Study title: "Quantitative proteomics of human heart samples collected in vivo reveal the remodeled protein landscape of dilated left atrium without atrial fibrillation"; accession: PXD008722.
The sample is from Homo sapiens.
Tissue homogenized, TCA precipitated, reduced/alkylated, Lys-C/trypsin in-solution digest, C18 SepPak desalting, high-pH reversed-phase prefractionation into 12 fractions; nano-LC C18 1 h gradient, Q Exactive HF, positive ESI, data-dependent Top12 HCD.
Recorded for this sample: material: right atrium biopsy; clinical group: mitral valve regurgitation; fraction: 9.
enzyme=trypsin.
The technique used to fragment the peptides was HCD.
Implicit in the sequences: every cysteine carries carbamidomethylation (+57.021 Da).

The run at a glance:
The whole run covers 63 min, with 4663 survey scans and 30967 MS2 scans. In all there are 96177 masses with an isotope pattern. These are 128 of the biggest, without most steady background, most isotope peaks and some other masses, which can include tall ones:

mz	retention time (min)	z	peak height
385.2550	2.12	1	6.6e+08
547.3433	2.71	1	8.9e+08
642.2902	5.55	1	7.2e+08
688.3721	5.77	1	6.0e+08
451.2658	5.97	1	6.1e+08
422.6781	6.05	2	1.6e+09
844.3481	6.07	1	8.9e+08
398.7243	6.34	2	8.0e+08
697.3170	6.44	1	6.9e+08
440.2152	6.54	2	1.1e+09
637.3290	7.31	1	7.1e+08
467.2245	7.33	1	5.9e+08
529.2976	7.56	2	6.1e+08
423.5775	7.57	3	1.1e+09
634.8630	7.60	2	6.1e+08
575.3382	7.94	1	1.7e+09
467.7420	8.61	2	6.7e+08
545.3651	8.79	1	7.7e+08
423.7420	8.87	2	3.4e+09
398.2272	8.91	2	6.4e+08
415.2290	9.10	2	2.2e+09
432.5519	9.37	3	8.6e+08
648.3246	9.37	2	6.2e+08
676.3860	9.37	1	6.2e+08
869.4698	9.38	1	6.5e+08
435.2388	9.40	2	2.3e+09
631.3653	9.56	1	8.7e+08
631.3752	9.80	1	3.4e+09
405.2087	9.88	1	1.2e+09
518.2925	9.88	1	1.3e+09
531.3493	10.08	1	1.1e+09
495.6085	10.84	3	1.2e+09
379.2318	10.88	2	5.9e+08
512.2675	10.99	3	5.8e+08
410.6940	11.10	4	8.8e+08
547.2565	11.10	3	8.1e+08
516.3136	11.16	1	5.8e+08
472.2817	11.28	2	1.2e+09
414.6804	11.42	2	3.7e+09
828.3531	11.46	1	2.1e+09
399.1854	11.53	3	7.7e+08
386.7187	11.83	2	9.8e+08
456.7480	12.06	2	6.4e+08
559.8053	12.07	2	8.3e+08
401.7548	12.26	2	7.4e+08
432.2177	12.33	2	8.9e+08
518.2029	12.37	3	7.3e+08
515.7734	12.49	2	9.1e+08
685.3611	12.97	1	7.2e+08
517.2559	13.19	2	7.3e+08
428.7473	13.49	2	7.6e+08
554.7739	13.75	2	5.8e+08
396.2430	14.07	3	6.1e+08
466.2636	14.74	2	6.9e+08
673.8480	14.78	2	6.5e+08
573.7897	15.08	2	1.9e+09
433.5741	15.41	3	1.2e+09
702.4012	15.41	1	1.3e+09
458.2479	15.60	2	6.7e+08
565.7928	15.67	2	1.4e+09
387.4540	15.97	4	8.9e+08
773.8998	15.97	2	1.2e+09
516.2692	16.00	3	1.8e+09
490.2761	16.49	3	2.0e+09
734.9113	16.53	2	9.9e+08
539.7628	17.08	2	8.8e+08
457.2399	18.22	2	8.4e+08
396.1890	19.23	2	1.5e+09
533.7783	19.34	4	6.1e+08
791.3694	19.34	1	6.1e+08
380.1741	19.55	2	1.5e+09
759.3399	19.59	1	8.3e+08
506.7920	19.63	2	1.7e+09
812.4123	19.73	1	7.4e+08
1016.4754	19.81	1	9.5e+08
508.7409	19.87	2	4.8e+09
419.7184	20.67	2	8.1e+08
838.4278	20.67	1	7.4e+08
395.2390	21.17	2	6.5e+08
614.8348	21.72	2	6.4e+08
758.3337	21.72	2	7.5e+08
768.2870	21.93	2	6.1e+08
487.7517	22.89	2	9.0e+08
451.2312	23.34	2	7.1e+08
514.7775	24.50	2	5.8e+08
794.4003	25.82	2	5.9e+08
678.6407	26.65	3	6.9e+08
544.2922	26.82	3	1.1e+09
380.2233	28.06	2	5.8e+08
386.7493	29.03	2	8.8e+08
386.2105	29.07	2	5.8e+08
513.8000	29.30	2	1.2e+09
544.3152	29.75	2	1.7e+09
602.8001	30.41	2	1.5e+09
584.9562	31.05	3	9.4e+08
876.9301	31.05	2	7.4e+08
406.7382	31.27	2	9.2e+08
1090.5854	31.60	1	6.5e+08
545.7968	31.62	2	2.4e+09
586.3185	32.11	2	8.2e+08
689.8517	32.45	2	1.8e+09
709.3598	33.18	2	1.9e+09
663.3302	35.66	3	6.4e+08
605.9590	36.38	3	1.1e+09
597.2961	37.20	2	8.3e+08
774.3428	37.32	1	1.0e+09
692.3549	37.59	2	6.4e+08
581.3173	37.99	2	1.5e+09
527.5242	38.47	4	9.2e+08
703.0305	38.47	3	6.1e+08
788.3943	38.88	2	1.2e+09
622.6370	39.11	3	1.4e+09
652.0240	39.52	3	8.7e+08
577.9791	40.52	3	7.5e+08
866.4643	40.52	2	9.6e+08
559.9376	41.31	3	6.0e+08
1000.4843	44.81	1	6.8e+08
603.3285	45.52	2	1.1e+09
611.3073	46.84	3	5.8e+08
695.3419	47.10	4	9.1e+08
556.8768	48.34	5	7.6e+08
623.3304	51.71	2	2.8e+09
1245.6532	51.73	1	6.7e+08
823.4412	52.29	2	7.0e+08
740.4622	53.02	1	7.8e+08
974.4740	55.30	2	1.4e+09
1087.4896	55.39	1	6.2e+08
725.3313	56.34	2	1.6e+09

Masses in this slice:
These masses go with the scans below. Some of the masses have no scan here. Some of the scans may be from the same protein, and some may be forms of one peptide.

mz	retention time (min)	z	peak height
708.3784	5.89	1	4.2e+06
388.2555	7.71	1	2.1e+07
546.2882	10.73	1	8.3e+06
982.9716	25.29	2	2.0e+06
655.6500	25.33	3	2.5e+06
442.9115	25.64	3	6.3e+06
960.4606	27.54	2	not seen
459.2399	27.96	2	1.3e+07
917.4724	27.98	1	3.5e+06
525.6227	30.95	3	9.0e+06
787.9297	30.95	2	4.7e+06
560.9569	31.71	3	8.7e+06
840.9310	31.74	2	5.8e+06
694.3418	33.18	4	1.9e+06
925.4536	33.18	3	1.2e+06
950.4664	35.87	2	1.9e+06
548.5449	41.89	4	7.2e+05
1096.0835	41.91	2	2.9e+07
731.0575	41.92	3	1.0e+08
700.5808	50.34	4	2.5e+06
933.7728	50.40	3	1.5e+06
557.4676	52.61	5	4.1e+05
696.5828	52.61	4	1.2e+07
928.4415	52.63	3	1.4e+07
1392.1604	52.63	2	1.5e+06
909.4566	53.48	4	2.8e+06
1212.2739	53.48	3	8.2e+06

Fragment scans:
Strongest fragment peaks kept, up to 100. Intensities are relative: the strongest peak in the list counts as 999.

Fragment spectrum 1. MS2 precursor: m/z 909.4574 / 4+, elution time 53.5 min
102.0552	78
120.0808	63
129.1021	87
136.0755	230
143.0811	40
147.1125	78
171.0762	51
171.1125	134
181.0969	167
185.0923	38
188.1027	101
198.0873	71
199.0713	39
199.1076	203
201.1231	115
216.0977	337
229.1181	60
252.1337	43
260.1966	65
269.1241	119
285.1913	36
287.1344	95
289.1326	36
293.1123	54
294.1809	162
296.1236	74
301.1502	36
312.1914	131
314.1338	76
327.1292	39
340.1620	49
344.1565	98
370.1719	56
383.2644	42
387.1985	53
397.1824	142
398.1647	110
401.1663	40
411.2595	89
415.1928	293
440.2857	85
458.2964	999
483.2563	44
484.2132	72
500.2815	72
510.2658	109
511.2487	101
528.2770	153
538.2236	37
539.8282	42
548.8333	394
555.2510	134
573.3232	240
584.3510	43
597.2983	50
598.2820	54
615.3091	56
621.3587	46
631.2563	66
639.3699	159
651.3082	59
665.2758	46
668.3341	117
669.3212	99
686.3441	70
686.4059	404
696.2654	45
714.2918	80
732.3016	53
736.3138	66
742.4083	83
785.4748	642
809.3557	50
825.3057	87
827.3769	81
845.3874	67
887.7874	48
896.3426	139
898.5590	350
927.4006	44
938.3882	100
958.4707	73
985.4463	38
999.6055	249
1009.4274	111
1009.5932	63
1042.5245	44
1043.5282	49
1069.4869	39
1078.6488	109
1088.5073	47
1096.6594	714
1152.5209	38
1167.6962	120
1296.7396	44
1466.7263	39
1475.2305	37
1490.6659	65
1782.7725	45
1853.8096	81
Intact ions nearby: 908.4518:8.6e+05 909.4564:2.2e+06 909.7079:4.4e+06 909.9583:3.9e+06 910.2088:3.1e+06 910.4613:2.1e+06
Peak labels:
458.2964 y4
1096.6594 y10
785.4748 y7
686.4059 y6
548.8333 y10++
898.5590 y8
216.0977 b2
415.1928 b5
999.6055 y9
573.3232 y5
136.0755 Imm-Y
199.1076 int. PT
181.0969 int. PT-H2O
294.1809 int. PTI-H2O
639.3699 int. PTIVLD
528.2770 b6
397.1824 b5-H2O
171.1125 int. PT-CO
312.1914 int. PTI
1167.6962 y11
269.1241 b3-H2O
668.3341 b8-H2O
201.1231 int. IS
398.1647 b5-NH3
510.2658 b6-H2O
1078.6488 y10-H2O
511.2487 b6-NH3
188.1027 a2
669.3212 b8-NH3
344.1565 b4
287.1344 b3
411.2595 int. PTIV
129.1021 y1-H2O
440.2857 y4-H2O
147.1125 y1
102.0552 Imm-E
314.1338 int. PSE
296.1236 int. PSE-H2O
500.2815 a6
198.0873 b2-H2O
686.3441 b8
631.2563 int. PSESTE
260.1966 y2
229.1181 int. LD
615.3091 b7
598.2820 b7-NH3
293.1123 int. EY
387.1985 a5
597.2983 b7-H2O
1088.5073 b21++
1296.7396 y12
584.3510 y11++
539.8282 y10-H2O++
401.1663 int. PSES
1466.7263 y26-NH3++
1069.4869 b12-NH3
199.0713 b2-NH3
327.1292 b4-NH3
185.0923 int. PS
301.1502 int. TAGA
289.1326 int. CK
Best candidate: NTAGAISAPSESTETIICKDEYEAPTIVLDPTIK
Certainty: 0.99
Source protein: Titin (TTN, Q8WZ42)

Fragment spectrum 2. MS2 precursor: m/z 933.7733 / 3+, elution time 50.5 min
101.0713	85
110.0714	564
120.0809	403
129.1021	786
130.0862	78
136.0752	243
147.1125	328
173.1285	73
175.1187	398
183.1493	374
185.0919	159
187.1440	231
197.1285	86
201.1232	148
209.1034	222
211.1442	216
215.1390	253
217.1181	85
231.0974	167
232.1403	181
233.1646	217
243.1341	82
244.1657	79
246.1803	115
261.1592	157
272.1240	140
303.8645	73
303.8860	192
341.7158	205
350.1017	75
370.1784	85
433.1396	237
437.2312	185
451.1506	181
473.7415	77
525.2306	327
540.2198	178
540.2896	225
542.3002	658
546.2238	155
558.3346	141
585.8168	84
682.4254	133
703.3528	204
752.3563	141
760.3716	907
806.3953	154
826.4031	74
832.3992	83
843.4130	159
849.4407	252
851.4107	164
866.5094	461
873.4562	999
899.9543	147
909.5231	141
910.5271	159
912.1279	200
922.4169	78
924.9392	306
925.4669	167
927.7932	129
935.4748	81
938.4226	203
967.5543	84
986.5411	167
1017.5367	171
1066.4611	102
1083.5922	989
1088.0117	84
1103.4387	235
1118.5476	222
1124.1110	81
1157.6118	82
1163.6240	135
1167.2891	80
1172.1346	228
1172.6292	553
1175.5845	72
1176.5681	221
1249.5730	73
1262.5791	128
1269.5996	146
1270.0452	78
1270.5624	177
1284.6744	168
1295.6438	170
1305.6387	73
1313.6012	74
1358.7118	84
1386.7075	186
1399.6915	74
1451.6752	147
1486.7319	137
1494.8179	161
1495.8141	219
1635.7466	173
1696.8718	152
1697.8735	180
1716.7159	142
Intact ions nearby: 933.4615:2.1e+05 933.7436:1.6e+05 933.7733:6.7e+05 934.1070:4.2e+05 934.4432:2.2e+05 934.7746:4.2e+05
Peak labels:
873.4562 y7
1083.5922 y9
760.3716 y6
542.3002 y9++
110.0714 Imm-H
175.1187 y1
136.0752 Imm-Y
433.1396 b4-H2O
1103.4387 b9
540.2896 y4
1118.5476 y20++
703.3528 y5
437.2312 y7++
451.1506 b4
1697.8735 y16 13C
540.2198 int. SWHE
1284.6744 y12
986.5411 y8
546.2238 b5-H2O
1696.8718 y16
1716.7159 b16
1486.7319 y14
585.8168 y10++
350.1017 b3
1399.6915 y13
Best candidate: DSM[Oxidation]TISWHEPLSDGGSPILGYHVER
Certainty: 0.99
Source protein: Titin (TTN, Q8WZ42)

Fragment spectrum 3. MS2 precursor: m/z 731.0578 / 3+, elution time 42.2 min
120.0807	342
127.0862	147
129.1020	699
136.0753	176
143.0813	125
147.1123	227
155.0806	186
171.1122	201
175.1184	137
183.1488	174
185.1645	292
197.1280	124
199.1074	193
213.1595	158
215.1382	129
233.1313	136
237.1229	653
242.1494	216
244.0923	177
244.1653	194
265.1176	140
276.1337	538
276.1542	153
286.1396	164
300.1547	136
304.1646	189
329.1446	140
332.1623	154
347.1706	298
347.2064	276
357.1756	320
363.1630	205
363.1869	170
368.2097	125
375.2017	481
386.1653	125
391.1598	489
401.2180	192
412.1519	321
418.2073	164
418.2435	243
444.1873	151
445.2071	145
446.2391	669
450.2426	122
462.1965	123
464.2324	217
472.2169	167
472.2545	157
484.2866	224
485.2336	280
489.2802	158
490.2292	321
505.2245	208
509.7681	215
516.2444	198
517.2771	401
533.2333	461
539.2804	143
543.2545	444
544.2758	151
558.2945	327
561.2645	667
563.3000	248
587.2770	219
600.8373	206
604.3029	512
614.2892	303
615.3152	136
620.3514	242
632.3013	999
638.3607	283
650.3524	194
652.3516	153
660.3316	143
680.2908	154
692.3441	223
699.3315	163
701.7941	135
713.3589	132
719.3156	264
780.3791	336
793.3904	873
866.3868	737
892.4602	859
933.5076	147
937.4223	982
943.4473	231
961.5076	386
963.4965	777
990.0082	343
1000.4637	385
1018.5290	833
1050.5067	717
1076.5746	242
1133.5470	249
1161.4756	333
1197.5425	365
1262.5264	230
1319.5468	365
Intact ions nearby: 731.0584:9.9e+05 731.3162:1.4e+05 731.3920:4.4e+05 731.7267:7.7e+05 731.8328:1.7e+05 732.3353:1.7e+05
Peak labels:
793.3904 y7
892.4602 y8
1018.5290 b10
963.4965 y9
129.1020 y1-H2O
961.5076 b9
990.0082 y19++
558.2945 b11++
185.1645 a2
638.3607 b6
563.3000 y5
620.3514 b6-H2O
1076.5746 y10
147.1123 y1
484.2866 b4
692.3441 y6
464.2324 y4
509.7681 b10++
650.3524 b13++
363.1869 y3
213.1595 b2
472.2545 b9-H2O++
276.1542 y2
933.5076 a9
368.2097 b7++
Best candidate: VLDRPGPPEGPLAVTEVTSEK
Certainty: 0.99
Source protein: Titin (TTN, Q8WZ42)
Another precursor seems to contribute: TYM[Oxidation]LAFDVNDEK (2+, m/z 731.33): b2 265.1176, b3 412.1519, y4 505.2245, y6 719.3156, y7 866.3868, y8 937.4223, y9 1050.5067, y10 1197.5425

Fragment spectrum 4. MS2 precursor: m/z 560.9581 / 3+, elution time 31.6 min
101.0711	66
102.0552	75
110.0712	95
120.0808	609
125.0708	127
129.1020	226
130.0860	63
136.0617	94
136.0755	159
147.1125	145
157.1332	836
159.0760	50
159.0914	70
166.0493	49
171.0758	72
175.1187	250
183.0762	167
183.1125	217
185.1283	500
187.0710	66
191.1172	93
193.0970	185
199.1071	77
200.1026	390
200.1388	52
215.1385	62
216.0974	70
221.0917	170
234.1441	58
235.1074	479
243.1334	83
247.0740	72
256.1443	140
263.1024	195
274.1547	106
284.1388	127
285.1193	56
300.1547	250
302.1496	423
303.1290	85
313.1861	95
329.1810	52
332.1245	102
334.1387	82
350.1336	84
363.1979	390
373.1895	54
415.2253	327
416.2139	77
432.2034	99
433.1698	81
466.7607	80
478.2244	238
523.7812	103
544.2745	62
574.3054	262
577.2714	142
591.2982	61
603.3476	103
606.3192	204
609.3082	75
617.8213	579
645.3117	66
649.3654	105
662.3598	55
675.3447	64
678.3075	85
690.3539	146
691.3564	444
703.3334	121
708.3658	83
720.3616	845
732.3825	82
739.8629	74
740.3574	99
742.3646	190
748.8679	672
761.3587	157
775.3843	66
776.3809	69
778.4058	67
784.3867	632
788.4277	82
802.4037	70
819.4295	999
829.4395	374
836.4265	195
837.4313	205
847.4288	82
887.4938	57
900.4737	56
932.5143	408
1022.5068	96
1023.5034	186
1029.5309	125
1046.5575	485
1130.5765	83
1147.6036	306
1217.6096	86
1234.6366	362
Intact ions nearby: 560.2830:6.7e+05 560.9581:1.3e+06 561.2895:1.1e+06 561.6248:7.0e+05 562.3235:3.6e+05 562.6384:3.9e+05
Peak labels:
819.4295 y7
720.3616 y6
157.1332 a2
748.8679 y13++
784.3867 y14++
120.0808 Imm-F
617.8213 y11++
185.1283 b2
1046.5575 y9
235.1074 int. FS
691.3564 y12++
932.5143 y8
363.1979 y3
1234.6366 y11
1147.6036 y10
574.3054 y10++
175.1187 y1
300.1547 b3
478.2244 y4
606.3192 y5
263.1024 int. DF
1029.5309 y9-NH3
703.3334 y6-NH3
523.7812 y9++
332.1245 int. DFS-H2O
740.3574 y13-NH3++
1217.6096 y11-NH3
303.1290 int. STN
350.1336 int. DFS
1130.5765 y10-NH3
334.1387 int. ADF
466.7607 y8++
416.2139 int. STNL
609.3082 y11-NH3++
739.8629 y13-H2O++
216.0974 int. TN
802.4037 y7-NH3
187.0710 int. AD
775.3843 y14-H2O++
285.1193 int. STN-H2O
329.1810 int. TNL
159.0760 int. AD-CO
Best candidate: IADFSTNLVNKDSTR
Certainty: 0.99
Source protein: Titin (TTN, Q8WZ42)

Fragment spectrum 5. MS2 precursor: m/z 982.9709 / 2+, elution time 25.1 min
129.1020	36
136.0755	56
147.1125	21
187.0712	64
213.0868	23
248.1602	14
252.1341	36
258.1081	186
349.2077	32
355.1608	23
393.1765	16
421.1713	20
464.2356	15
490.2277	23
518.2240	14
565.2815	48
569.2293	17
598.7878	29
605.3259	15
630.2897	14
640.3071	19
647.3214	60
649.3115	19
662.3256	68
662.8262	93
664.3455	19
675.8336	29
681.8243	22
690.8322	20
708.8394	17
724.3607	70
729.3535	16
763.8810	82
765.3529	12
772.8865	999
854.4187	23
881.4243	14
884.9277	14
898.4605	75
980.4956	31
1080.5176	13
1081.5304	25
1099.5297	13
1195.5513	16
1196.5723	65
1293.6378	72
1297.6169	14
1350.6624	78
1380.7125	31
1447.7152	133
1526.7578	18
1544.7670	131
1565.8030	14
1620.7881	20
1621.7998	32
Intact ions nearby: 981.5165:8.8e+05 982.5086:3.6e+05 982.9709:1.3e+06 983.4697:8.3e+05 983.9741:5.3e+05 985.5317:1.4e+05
Peak labels:
772.8865 y15++
258.1081 b3
1447.7152 y14
1544.7670 y15
763.8810 y15-H2O++
1350.6624 y13
898.4605 y8
1293.6378 y12
724.3607 y14++
187.0712 b2
647.3214 y12++
136.0755 Imm-Y
565.2815 y5
252.1341 int. PPG
129.1020 y1-H2O
349.2077 y3
675.8336 y13++
1081.5304 y10-H2O
490.2277 a5
854.4187 y16++
147.1125 y1
421.1713 b4
664.3455 y6
1526.7578 y15-H2O
393.1765 a4
464.2356 y4
518.2240 b5
248.1602 y2
1099.5297 y10
Best candidate: DAAYPPGPPSNPHVTDTTK
Certainty: 0.99
Source protein: Titin (TTN, Q8WZ42)

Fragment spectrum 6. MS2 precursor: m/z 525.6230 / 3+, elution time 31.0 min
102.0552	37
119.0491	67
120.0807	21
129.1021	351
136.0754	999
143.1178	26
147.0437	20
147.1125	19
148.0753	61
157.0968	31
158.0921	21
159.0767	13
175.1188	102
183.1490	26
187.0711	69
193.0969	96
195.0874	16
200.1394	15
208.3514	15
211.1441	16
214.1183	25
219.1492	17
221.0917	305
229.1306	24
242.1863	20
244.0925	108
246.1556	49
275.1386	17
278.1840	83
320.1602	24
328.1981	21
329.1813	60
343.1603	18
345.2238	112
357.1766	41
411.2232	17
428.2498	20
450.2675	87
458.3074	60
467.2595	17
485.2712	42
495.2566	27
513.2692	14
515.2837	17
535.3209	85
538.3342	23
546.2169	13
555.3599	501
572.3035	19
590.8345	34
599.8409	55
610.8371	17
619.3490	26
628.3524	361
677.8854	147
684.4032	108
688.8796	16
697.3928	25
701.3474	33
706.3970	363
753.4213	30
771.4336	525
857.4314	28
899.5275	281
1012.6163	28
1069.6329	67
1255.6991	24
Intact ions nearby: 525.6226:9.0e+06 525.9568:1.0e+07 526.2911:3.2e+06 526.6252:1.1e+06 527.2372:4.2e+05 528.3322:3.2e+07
Peak labels:
136.0754 Imm-Y
771.4336 y7
555.3599 y5
706.3970 y14++
628.3524 y12++
129.1021 int. GV-CO
221.0917 b2
899.5275 y8
677.8854 y13++
345.2238 y3
244.0925 int. GEG
684.4032 y6
175.1188 y1
193.0969 a2
450.2675 y8++
535.3209 y10++
278.1840 y5++
187.0711 int. GE
1069.6329 y10
458.3074 y4
599.8409 y11++
246.1556 y2
357.1766 int. GEGL
102.0552 Imm-E
590.8345 y11-H2O++
157.0968 int. GV
753.4213 y7-H2O
1012.6163 y9
619.3490 y12-H2O++
183.1490 int. PI-CO
697.3928 y14-H2O++
214.1183 int. GVG
229.1306 y2-NH3
1255.6991 y12
320.1602 b3
538.3342 y5-NH3
328.1981 y3-NH3
158.0921 y1-NH3
242.1863 int. LK
428.2498 int. EGLK
343.1603 int. GVGE
211.1441 int. PI
159.0767 int. GE-CO
Best candidate: YGVGEGLKSEPIVAR
Certainty: 0.99
Source protein: Titin (TTN, Q8WZ42)

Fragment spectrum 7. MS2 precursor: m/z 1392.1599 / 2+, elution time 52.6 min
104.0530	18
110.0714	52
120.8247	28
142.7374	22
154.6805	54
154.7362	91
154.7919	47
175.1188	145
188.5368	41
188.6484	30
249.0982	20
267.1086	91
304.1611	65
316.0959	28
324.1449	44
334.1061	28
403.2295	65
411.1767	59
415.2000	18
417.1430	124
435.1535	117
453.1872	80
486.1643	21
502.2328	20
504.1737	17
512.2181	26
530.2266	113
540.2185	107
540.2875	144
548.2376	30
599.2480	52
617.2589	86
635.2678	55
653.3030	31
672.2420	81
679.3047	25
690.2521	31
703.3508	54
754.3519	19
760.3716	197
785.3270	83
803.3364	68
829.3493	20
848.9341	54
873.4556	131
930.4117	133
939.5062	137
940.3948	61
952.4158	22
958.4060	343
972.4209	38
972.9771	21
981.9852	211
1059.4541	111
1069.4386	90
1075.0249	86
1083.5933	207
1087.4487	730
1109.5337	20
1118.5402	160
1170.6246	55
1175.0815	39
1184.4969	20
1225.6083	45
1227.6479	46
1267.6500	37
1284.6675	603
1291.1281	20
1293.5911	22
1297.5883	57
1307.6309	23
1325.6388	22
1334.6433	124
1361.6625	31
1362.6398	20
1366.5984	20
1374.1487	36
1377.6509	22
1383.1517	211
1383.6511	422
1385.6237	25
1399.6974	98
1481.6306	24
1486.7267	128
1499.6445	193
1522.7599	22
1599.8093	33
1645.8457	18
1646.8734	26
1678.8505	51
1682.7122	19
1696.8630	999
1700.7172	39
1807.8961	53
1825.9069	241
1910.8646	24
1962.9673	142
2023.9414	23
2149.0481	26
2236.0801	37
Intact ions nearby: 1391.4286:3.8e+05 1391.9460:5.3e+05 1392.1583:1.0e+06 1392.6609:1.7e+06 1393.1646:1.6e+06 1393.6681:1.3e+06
Relative to scan 2, this peptide measures about 15.99 Da lighter. Recurring here: that scan's y6, y7, y9, y12, y13, y14, y16 and y20++. Moved by the same mass: scan 2's b3 to 334.1061, b4 to 435.1535, b9 to 1087.4487, b16 to 1700.7172.
Peak labels:
1696.8630 y16
1087.4487 b9
1284.6675 y12
1383.6511 precursor-NH3++
958.4060 b8
1825.9069 y17
981.9852 y18++
1383.1517 precursor-H2O++
1083.5933 y9
760.3716 y6
1499.6445 b13
1118.5402 y20++
175.1188 y1
540.2875 y4
1962.9673 y18
930.4117 a8
873.4556 y7
1486.7267 y14
417.1430 b4-H2O
1334.6433 y24++
435.1535 b4
530.2266 b5-H2O
1059.4541 a9
540.2185 int. SWHE
1399.6974 y13
267.1086 int. HE
1069.4386 b9-H2O
1075.0249 y19++
617.2589 b6-H2O
453.1872 int. WHE
803.3364 b7-H2O
304.1611 y2
403.2295 y3
940.3948 b8-H2O
411.1767 int. SWH
1297.5883 b11
1170.6246 y10
635.2678 b6
703.3508 y5
848.9341 y16++
1807.8961 y17-H2O
110.0714 Imm-H
1678.8505 y16-H2O
1227.6479 y11
1225.6083 y22++
324.1449 int. WH
1700.7172 b16
1175.0815 y21++
2236.0801 y20
1267.6500 y12-NH3
1599.8093 y15
548.2376 b5
334.1061 b3
316.0959 b3-H2O
2149.0481 y19
1481.6306 b13-H2O
1910.8646 b18
2023.9414 b19
1325.6388 y24-H2O++
972.9771 y18-H2O++
1291.1281 y23++
1366.5984 b12-H2O
249.0982 int. HE-H2O
1109.5337 y20-H2O++
1184.4969 b10
1682.7122 b16-H2O
104.0530 Imm-M
Best candidate: DSMTISWHEPLSDGGSPILGYHVER
Certainty: 0.99
Source protein: Titin (TTN, Q8WZ42)

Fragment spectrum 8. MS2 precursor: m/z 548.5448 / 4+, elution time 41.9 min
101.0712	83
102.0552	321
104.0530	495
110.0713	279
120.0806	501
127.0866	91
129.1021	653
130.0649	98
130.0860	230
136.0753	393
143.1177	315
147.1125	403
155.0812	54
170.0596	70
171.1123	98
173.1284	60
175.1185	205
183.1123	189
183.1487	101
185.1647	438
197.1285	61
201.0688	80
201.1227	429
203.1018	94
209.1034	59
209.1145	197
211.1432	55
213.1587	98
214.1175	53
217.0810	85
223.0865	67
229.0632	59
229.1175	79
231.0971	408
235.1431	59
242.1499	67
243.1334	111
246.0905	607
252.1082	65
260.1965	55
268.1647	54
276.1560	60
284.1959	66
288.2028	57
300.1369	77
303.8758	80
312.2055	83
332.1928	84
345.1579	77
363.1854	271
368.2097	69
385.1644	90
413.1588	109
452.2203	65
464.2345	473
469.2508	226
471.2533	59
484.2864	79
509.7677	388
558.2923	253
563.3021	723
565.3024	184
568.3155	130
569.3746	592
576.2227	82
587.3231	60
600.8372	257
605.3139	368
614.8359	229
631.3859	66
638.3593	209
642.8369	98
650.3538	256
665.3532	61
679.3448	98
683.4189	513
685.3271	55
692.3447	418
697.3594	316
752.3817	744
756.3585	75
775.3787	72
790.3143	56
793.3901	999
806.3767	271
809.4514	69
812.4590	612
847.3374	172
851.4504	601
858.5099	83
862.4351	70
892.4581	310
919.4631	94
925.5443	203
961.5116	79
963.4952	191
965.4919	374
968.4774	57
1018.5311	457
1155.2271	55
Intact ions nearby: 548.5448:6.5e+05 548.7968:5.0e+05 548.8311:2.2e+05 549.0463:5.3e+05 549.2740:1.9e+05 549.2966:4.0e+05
Same neutral mass as scan 3, at another charge and at about the same time. The peaks in common include that scan's y2, y3, y4, y5, y6, y7, y8 and y9.
Peak labels:
793.3901 y7
563.3021 y5
129.1021 y1-H2O
464.2345 y4
1018.5311 b10
185.1647 a2
692.3447 y6
147.1125 y1
509.7677 b10++
102.0552 Imm-E
892.4581 y8
363.1854 y3
650.3538 b13++
558.2923 b11++
130.0860 y1-NH3
614.8359 b12++
638.3593 b6
963.4952 y9
213.1587 b2
484.2864 b4
961.5116 b9
775.3787 y7-H2O
368.2097 b7++
284.1959 int. LAV
276.1560 y2
587.3231 y11++
268.1647 int. GPL
Best candidate: VLDRPGPPEGPLAVTEVTSEK
Certainty: 0.99
Source protein: Titin (TTN, Q8WZ42)

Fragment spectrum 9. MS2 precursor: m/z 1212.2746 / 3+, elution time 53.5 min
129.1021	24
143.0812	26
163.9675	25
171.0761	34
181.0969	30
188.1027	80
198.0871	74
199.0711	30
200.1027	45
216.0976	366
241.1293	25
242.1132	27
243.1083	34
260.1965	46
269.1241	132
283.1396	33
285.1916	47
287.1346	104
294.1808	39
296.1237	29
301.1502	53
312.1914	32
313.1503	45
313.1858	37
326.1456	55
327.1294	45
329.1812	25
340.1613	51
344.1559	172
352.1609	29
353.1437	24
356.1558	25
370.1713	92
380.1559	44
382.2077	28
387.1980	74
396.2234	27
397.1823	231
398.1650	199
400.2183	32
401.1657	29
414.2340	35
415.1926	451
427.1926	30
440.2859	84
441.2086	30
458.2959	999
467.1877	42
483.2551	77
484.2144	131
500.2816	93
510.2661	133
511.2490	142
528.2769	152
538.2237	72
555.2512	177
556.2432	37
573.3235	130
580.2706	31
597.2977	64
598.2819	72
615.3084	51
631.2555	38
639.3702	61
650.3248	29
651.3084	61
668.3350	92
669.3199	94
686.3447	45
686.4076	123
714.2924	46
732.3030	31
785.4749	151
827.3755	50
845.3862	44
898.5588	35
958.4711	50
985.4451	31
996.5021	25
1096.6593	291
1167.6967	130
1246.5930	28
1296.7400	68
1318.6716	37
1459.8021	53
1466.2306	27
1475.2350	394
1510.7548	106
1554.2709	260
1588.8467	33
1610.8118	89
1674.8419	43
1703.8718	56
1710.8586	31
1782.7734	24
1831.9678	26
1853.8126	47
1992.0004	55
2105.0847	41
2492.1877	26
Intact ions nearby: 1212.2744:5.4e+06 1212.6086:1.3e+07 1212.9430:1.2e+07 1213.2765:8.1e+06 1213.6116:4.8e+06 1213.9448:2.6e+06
Same neutral mass as scan 1, at another charge and at about the same time. The peaks in common include scan 1's y4, y5, y6, y7, y8, y10, y11 and y12.
Peak labels:
458.2959 y4
415.1926 b5
1475.2350 y26++
216.0976 b2
1096.6593 y10
1554.2709 y28++
397.1823 b5-H2O
398.1650 b5-NH3
344.1559 b4
528.2769 b6
785.4749 y7
511.2490 b6-NH3
510.2661 b6-H2O
269.1241 b3-H2O
573.3235 y5
1167.6967 y11
686.4076 y6
1510.7548 y27++
287.1346 b3
669.3199 b8-NH3
500.2816 a6
668.3350 b8-H2O
1610.8118 y29++
440.2859 y4-H2O
188.1027 a2
387.1980 a5
198.0871 b2-H2O
598.2819 b7-NH3
1296.7400 y12
597.2977 b7-H2O
639.3702 int. PTIVLD
1703.8718 y15
326.1456 b4-H2O
1992.0004 y17
301.1502 int. TAGA
1459.8021 y13
615.3084 b7
260.1965 y2
686.3447 b8
327.1294 b4-NH3
200.1027 int. AGA
1674.8419 y31++
2105.0847 y18
294.1808 int. PTI-H2O
631.2555 int. PSESTE
313.1858 int. AGAI
1318.6716 y23++
898.5588 y8
1588.8467 y14
312.1914 int. PTI
199.0711 b2-NH3
401.1657 int. PSES
1466.2306 y26-H2O++
1831.9678 y16
996.5021 y17++
329.1812 int. GAIS
129.1021 y1-H2O
Best candidate: NTAGAISAPSESTETIICKDEYEAPTIVLDPTIK
Certainty: 0.99
Source protein: Titin (TTN, Q8WZ42)

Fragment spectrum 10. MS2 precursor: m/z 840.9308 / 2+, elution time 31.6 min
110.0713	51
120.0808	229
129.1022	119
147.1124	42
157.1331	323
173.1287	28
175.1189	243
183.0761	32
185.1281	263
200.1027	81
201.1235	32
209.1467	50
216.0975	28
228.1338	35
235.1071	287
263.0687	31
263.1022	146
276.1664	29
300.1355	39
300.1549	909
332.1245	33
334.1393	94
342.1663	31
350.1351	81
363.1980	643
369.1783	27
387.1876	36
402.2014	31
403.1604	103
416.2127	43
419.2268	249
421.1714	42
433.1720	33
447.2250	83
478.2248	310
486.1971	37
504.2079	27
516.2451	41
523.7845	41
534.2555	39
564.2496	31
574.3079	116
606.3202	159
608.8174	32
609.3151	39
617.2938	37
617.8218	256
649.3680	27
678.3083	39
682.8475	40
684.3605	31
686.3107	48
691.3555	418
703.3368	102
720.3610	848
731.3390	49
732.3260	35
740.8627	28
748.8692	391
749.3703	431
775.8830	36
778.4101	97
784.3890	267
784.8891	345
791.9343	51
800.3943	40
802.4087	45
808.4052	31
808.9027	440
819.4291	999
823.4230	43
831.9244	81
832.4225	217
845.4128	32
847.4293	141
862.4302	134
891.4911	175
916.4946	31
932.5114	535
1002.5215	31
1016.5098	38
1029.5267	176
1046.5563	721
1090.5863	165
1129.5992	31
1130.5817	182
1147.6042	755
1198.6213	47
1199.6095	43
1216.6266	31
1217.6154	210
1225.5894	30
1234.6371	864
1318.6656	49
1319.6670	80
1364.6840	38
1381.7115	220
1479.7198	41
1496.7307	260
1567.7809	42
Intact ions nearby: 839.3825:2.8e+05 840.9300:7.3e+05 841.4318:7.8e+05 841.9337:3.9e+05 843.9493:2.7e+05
The same neutral mass as scan 4, at another charge and at about the same time. Shared peaks include that scan's y9++, y10, y10++, y11, y11++, y12++, y13++ and y14++.
Peak labels:
819.4291 y7
300.1549 b3
1234.6371 y11
720.3610 y6
1147.6042 y10
1046.5563 y9
363.1980 y3
932.5114 y8
749.3703 y13++ 13C
691.3555 y12++
748.8692 y13++
784.8891 y14++ 13C
157.1331 a2
478.2248 y4
235.1071 int. FS
784.3890 y14++
185.1281 b2
1496.7307 y13
617.8218 y11++
419.2268 a4
175.1189 y1
120.0808 Imm-F
1381.7115 y12
832.4225 precursor-NH3++
1217.6154 y11-NH3
1130.5817 y10-NH3
1029.5267 y9-NH3
606.3202 y5
263.1022 int. DF
862.4302 b8
574.3079 y10++
703.3368 y6-NH3
334.1393 int. ADF
447.2250 b4
831.9244 precursor-H2O++
350.1351 int. DFS
731.3390 b7-H2O
1318.6656 b12
802.4087 y7-NH3
416.2127 int. STNL
421.1714 int. ADFS
1567.7809 y14
516.2451 b5-H2O
523.7845 y9++
682.8475 y12-NH3++
609.3151 y11-NH3++
534.2555 b5
1364.6840 y12-NH3
617.2938 b6-H2O
228.1338 int. NL
732.3260 b7-NH3
332.1245 int. DFS-H2O
608.8174 y11-H2O++
1216.6266 y11-H2O
1129.5992 y10-H2O
276.1664 y2
216.0975 int. TN
Best candidate: IADFSTNLVNKDSTR
Certainty: 0.99
Source protein: Titin (TTN, Q8WZ42)

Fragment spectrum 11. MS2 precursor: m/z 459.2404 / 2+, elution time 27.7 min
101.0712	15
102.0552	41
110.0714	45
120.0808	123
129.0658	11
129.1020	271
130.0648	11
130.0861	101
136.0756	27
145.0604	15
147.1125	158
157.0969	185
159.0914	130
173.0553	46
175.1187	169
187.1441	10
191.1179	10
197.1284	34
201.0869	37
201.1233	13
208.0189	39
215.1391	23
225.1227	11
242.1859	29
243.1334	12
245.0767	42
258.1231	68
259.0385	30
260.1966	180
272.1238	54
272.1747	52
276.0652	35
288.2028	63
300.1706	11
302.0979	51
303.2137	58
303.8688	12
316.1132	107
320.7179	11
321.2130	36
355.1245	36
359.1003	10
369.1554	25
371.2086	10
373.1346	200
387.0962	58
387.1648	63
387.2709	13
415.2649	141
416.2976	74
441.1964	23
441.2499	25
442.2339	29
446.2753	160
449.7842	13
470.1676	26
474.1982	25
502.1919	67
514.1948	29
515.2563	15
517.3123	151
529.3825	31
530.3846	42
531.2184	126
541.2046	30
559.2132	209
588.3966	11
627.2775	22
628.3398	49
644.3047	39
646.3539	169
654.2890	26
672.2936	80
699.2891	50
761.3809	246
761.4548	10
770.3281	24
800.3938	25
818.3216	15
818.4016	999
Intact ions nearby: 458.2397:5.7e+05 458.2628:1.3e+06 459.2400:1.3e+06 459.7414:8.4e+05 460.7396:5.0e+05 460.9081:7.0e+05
Peak labels:
818.4016 y7
129.1020 a2
761.3809 y6
373.1346 int. GDEA
157.0969 b2
260.1966 y2
646.3539 y5
446.2753 y3
147.1125 y1
517.3123 y4
159.0914 Imm-W
316.1132 int. DEA
130.0861 y1-NH3
258.1231 int. AW
502.1919 int. DEAW
387.1648 int. EAW
272.1238 b3
272.1747 int. WI-CO
302.0979 int. GDE
628.3398 y5-H2O
173.0553 int. GD
245.0767 int. DE
102.0552 Imm-E
201.0869 int. EA
242.1859 y2-H2O
369.1554 int. EAW-H2O
800.3938 y7-H2O
145.0604 int. GD-CO
300.1706 int. WI
371.2086 int. AWI
Best candidate: VGDEAWIK
Certainty: 0.99
Source protein: Titin (TTN, Q8WZ42)

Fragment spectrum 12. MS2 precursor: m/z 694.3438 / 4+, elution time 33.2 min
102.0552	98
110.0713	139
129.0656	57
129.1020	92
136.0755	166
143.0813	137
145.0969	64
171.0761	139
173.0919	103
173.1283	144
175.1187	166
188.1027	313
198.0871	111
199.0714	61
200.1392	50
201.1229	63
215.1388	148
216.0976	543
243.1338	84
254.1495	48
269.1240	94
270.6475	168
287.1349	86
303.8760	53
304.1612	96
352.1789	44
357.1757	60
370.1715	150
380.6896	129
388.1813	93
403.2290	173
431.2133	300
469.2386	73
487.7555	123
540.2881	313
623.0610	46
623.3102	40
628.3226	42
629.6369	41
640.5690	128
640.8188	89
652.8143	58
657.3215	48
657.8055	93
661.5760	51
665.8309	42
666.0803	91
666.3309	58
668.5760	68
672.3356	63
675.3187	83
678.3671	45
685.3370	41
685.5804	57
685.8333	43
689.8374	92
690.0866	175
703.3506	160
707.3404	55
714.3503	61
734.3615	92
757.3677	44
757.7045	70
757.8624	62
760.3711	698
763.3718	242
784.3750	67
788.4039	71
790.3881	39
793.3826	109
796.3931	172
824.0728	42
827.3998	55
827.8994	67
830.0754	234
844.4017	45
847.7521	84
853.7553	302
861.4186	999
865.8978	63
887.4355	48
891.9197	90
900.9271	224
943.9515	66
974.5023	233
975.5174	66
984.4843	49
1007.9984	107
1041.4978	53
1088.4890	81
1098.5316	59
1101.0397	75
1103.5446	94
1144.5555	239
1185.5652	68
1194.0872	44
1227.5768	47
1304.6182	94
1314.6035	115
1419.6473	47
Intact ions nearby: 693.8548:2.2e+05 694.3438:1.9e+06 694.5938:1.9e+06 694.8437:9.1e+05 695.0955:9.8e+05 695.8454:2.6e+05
Peak labels:
861.4186 y7
216.0976 b2
540.2881 y4
188.1027 a2
853.7553 y23+++
431.2133 y7++
763.3718 y20+++
1144.5555 y20++
830.0754 y22+++
974.5023 y8
900.9271 b17++
690.0866 precursor-NH3++++
403.2290 y3
796.3931 y21+++
270.6475 y4++
175.1187 y1
136.0755 Imm-Y
703.3506 y5
370.1715 b4-H2O
215.1388 int. IT
173.1283 int. TV-CO
110.0713 Imm-H
380.6896 y6++
640.5690 y23++++
487.7555 y8++
198.0871 b2-H2O
1007.9984 b19++
173.0919 int. TA
102.0552 Imm-E
304.1612 y2
1304.6182 y12
269.1240 b3-H2O
1103.5446 y9
388.1813 b4
689.8374 precursor-H2O++++
734.3615 y19+++
666.0803 y24++++ 13C
891.9197 b17-H2O++
640.8188 y23++++ 13C
287.1349 b3
243.1338 int. EI
1101.0397 y19++
469.2386 b5-H2O
1185.5652 y21-NH3++
784.3750 b15-NH3++
827.8994 b16-NH3++
943.9515 y17++
145.0969 int. TA-CO
865.8978 y16++
672.3356 b19+++
201.1229 int. TV
199.0714 b2-NH3
652.8143 y12++
666.3309 y24++++ 13C2
827.3998 b16-H2O++
887.4355 y24+++
1419.6473 y13
1227.5768 b23-NH3++
1194.0872 y21++
352.1789 y5++
665.8309 y24++++
629.6369 y17+++
685.3370 y5-H2O
Best candidate: NTATVSWKRPVDDGGSEITGYHVER
Certainty: 0.99
Source protein: Titin (TTN, Q8WZ42)

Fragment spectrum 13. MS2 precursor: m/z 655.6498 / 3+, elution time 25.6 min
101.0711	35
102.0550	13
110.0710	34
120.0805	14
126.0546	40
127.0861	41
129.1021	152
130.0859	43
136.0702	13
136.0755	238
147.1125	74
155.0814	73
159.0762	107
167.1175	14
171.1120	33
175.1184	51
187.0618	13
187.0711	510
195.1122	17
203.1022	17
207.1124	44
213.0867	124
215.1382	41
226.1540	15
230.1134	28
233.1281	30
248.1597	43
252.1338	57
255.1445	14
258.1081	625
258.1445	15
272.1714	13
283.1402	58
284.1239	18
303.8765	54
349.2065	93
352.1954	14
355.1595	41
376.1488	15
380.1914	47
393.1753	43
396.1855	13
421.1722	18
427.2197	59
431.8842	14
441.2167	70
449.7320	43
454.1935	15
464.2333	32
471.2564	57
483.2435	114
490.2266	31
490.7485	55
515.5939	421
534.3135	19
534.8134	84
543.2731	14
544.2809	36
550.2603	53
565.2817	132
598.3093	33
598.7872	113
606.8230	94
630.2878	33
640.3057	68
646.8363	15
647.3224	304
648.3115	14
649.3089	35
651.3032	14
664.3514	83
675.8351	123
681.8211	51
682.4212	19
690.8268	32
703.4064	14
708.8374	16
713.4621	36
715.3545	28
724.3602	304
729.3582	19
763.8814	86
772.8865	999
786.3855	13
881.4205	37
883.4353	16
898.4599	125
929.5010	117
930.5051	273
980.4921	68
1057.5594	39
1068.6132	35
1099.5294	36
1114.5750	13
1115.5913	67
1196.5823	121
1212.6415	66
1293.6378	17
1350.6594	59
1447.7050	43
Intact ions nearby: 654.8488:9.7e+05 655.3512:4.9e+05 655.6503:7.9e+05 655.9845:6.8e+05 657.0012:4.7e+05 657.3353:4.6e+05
Same neutral mass as scan 5, in a different charge state and at about the same time. The peaks in common include that scan's y10, y12, y12++, y13, y13++, y14, y14++ and y15++.
Peak labels:
772.8865 y15++
258.1081 b3
187.0711 b2
647.3224 y12++
724.3602 y14++
136.0755 Imm-Y
129.1021 y1-H2O
565.2817 y5
898.4599 y8
675.8351 y13++
1196.5823 y11
159.0762 a2
349.2065 y3
763.8814 y15-H2O++
664.3514 y6
147.1125 y1
155.0814 int. PG
441.2167 y8-NH3++
1350.6594 y13
283.1402 y5++
252.1338 int. PPG
550.2603 int. PHVTD
248.1597 y2
393.1753 a4
130.0859 y1-NH3
449.7320 y8++
1447.7050 y14
127.0861 int. PG-CO
1099.5294 y10
110.0710 Imm-H
464.2333 y4
715.3545 y14-H2O++
230.1134 a3
421.1722 b4
1293.6378 y12
195.1122 int. PP
203.1022 int. TT
651.3032 b13++
167.1175 int. PP-CO
396.1855 int. PPSN
Best candidate: DAAYPPGPPSNPHVTDTTK
Certainty: 0.99
Source protein: Titin (TTN, Q8WZ42)

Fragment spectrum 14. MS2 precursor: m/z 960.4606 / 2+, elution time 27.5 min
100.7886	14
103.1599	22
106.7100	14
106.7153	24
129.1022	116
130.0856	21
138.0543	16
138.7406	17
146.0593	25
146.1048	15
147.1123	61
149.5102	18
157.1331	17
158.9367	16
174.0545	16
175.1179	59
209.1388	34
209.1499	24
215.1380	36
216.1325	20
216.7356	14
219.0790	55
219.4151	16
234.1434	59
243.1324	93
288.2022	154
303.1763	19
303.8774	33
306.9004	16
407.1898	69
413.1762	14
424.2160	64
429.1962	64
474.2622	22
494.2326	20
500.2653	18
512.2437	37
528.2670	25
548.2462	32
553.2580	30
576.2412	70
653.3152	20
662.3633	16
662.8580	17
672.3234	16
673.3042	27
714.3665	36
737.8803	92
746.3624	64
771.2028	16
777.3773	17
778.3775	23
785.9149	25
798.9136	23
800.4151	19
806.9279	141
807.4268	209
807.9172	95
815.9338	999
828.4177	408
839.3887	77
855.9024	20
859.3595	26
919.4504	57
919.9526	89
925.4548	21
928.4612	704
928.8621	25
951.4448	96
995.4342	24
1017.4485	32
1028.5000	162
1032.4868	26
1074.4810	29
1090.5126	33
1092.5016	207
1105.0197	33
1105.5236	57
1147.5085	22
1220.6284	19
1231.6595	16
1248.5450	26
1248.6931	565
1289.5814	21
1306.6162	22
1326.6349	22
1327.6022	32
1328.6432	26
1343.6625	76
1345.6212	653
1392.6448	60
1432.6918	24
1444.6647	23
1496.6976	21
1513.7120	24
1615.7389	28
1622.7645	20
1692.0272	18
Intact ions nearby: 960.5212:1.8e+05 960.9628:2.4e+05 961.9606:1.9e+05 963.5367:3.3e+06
Peak labels:
928.4612 precursor-CH4SO++
828.4177 b8
1092.5016 y9
1028.5000 y9-CH4SO
129.1022 y1-H2O
951.4448 precursor-H2O++
243.1324 b2
839.3887 y15++
407.1898 y3-NH3
429.1962 b4
746.3624 y13++
424.2160 y3
147.1123 y1
1392.6448 y12
234.1434 y2
215.1380 a2
714.3665 y13-CH4SO++
553.2580 y4
1074.4810 y9-H2O
528.2670 b5
1432.6918 b14-CH4SO
995.4342 y8
1496.6976 b14
130.0856 y1-NH3
653.3152 y11++
1622.7645 b15-CH4SO
216.1325 y2-H2O
1220.6284 b12
500.2653 a5
672.3234 b7
Best candidate: LEADVSGRPPPTM[Oxidation]EW[Trp->Kynurenin]SK
Certainty: 0.90
Source protein: Titin (TTN, Q8WZ42)

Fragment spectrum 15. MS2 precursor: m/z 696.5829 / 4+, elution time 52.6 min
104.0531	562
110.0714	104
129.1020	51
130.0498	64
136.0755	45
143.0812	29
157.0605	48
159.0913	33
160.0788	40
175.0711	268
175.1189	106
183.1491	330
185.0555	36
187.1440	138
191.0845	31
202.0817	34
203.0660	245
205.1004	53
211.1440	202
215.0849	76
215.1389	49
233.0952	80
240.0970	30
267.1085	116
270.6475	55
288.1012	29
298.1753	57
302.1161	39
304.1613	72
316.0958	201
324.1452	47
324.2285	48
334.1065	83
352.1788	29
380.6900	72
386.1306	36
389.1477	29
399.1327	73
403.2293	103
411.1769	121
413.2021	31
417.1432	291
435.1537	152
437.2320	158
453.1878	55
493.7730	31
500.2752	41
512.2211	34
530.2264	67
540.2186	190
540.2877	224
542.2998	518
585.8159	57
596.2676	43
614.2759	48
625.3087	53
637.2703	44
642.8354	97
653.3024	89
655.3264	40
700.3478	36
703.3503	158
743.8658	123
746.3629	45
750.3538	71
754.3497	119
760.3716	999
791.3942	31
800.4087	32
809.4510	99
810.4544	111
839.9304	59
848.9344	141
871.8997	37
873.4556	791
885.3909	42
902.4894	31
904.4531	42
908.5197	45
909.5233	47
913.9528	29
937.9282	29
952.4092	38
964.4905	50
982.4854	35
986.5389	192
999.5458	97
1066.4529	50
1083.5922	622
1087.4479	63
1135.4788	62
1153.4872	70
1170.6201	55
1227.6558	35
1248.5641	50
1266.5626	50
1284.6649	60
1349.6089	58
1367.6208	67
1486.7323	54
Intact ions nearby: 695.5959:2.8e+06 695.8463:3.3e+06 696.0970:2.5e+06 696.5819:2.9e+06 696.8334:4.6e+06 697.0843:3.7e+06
The same neutral mass as scan 7, at another charge and at about the same time. The peaks in common include scan 7's y6, y7, y9, y10, y11, y12, y14 and y16++.
Peak labels:
760.3716 y6
873.4556 y7
1083.5922 y9
104.0531 Imm-M
542.2998 y9++
183.1491 int. PL-CO
417.1432 b4-H2O
175.0711 a2
203.0660 b2
540.2877 y4
211.1440 int. PL
316.0958 b3-H2O
986.5389 y8
540.2186 int. SWHE
703.3503 y5
437.2320 y7++
435.1537 b4
848.9344 y16++
187.1440 int. TI-CO
743.8658 y14++
411.1769 int. SWH
267.1085 int. HE
175.1189 y1
110.0714 Imm-H
403.2293 y3
642.8354 y12++
334.1065 b3
233.0952 int. MT
215.0849 int. MT-H2O
304.1613 y2
380.6900 y6++
530.2264 b5-H2O
1087.4479 b9
1284.6649 y12
839.9304 y16-H2O++
585.8159 y10++
298.1753 int. PLS
270.6475 y4++
1170.6201 y10
453.1878 int. WHE
1486.7323 y14
205.1004 int. MT-CO
215.1389 int. TI
324.2285 int. PIL
324.1452 int. WH
136.0755 Imm-Y
904.4531 y17-H2O++
185.0555 b2-H2O
700.3478 y13++
1227.6558 y11
202.0817 int. GGS
159.0913 Imm-W
800.4087 y15++
413.2021 int. PLSD
493.7730 y8++
352.1788 y5++
Best candidate: DSMTISWHEPLSDGGSPILGYHVER
Certainty: 0.99
Source protein: Titin (TTN, Q8WZ42)

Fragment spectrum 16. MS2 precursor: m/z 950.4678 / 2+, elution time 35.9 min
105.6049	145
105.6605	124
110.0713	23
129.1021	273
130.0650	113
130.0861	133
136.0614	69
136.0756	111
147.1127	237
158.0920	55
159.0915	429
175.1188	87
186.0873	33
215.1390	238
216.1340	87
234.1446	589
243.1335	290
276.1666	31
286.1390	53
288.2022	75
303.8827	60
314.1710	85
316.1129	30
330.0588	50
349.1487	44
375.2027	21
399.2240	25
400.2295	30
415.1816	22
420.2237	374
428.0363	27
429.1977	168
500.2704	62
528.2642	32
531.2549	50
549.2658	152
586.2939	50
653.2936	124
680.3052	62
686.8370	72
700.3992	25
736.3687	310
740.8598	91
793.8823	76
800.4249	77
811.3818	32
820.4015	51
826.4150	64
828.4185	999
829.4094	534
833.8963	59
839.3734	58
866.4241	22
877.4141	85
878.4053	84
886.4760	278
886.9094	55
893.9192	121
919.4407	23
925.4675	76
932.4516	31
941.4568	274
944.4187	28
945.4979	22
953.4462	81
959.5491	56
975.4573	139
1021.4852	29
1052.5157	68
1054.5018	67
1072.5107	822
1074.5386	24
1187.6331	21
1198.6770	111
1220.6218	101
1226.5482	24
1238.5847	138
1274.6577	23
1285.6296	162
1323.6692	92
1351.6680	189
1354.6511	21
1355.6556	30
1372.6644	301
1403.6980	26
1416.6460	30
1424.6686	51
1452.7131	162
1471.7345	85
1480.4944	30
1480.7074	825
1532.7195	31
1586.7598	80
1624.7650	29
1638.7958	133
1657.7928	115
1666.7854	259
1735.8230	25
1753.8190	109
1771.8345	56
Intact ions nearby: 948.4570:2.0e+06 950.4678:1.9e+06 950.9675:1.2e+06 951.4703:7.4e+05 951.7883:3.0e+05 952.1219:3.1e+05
Relative to scan 14, this peptide measures about 19.99 Da lighter. Recurring here: scan 14's b2, b4, b5, b8, b12, y1 and y2. Moved by the same mass, divided by the ion's charge: that scan's y8 to 975.4573, y9 to 1072.5107, y12 to 1372.6644, y13++ to 736.3687, y15++ to 829.4094.
Peak labels:
828.4185 b8
1480.7074 b14
1072.5107 y9
234.1446 y2
829.4094 y15++
159.0915 Imm-W
420.2237 y3
736.3687 y13++
1372.6644 y12
243.1335 b2
941.4568 precursor-H2O++
129.1021 y1-H2O
1666.7854 b15
215.1390 a2
147.1127 y1
1351.6680 b13
429.1977 b4
1452.7131 a14
1285.6296 y11
549.2658 y4
975.4573 y8
130.0861 y1-NH3
1638.7958 a15
653.2936 int. PPPTME
893.9192 y16++
1657.7928 y15
1753.8190 b16
1220.6218 b12
1323.6692 a13
740.8598 b14++
216.1340 y2-H2O
1471.7345 y13
877.4141 b16++
314.1710 b3
878.4053 y7
1586.7598 y14
800.4249 a8
925.4675 b9
793.8823 y14++
686.8370 y12++
1054.5018 y9-H2O
500.2704 a5
680.3052 y5
833.8963 b15++
286.1390 int. ADV
820.4015 y15-H2O++
531.2549 y4-H2O
528.2642 b5
1355.6556 y12-H2O 13C
316.1129 int. EAD
400.2295 int. VSGR
415.1816 int. EADV
1354.6511 y12-H2O
Best candidate: LEADVSGRPPPTMEWSK
Certainty: 0.99
Source protein: Titin (TTN, Q8WZ42)

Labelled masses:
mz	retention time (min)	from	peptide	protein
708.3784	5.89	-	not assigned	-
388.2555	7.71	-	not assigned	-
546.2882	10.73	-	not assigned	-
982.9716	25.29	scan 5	DAAYPPGPPSNPHVTDTTK	TTN
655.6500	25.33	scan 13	DAAYPPGPPSNPHVTDTTK	TTN
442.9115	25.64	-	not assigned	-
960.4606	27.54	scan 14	LEADVSGRPPPTM[Oxidation]EW[Trp->Kynurenin]SK	TTN
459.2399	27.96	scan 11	VGDEAWIK	TTN
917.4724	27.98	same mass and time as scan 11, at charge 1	VGDEAWIK	TTN
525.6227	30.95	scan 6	YGVGEGLKSEPIVAR	TTN
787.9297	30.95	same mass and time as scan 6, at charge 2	YGVGEGLKSEPIVAR	TTN
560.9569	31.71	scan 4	IADFSTNLVNKDSTR	TTN
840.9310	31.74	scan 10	IADFSTNLVNKDSTR	TTN
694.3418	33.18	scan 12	NTATVSWKRPVDDGGSEITGYHVER	TTN
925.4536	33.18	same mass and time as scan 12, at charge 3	NTATVSWKRPVDDGGSEITGYHVER	TTN
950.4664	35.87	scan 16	LEADVSGRPPPTMEWSK	TTN
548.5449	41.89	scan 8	VLDRPGPPEGPLAVTEVTSEK	TTN
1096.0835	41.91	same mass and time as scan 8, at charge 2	VLDRPGPPEGPLAVTEVTSEK	TTN
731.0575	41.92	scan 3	VLDRPGPPEGPLAVTEVTSEK	TTN
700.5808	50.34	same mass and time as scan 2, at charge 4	DSM[Oxidation]TISWHEPLSDGGSPILGYHVER	TTN
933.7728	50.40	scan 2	DSM[Oxidation]TISWHEPLSDGGSPILGYHVER	TTN
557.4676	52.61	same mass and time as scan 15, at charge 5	DSMTISWHEPLSDGGSPILGYHVER	TTN
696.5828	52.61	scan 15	DSMTISWHEPLSDGGSPILGYHVER	TTN
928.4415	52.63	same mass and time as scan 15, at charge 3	DSMTISWHEPLSDGGSPILGYHVER	TTN
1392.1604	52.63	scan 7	DSMTISWHEPLSDGGSPILGYHVER	TTN
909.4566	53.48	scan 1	NTAGAISAPSESTETIICKDEYEAPTIVLDPTIK	TTN
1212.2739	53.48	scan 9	NTAGAISAPSESTETIICKDEYEAPTIVLDPTIK	TTN

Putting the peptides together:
- Scans 1, 2, 3, 4, 5, 6, 7, 8, 9, 10, 11, 12, 13, 14, 15 and 16: 9 peptides of Titin (TTN, Q8WZ42). These scans cover residues 21083-21097, 21279-21312, 21513-21537, 21595-21613, 21641-21648, 22200-22224, 22408-22424, 22439-22453 and 22478-22498 of its 34350 residues.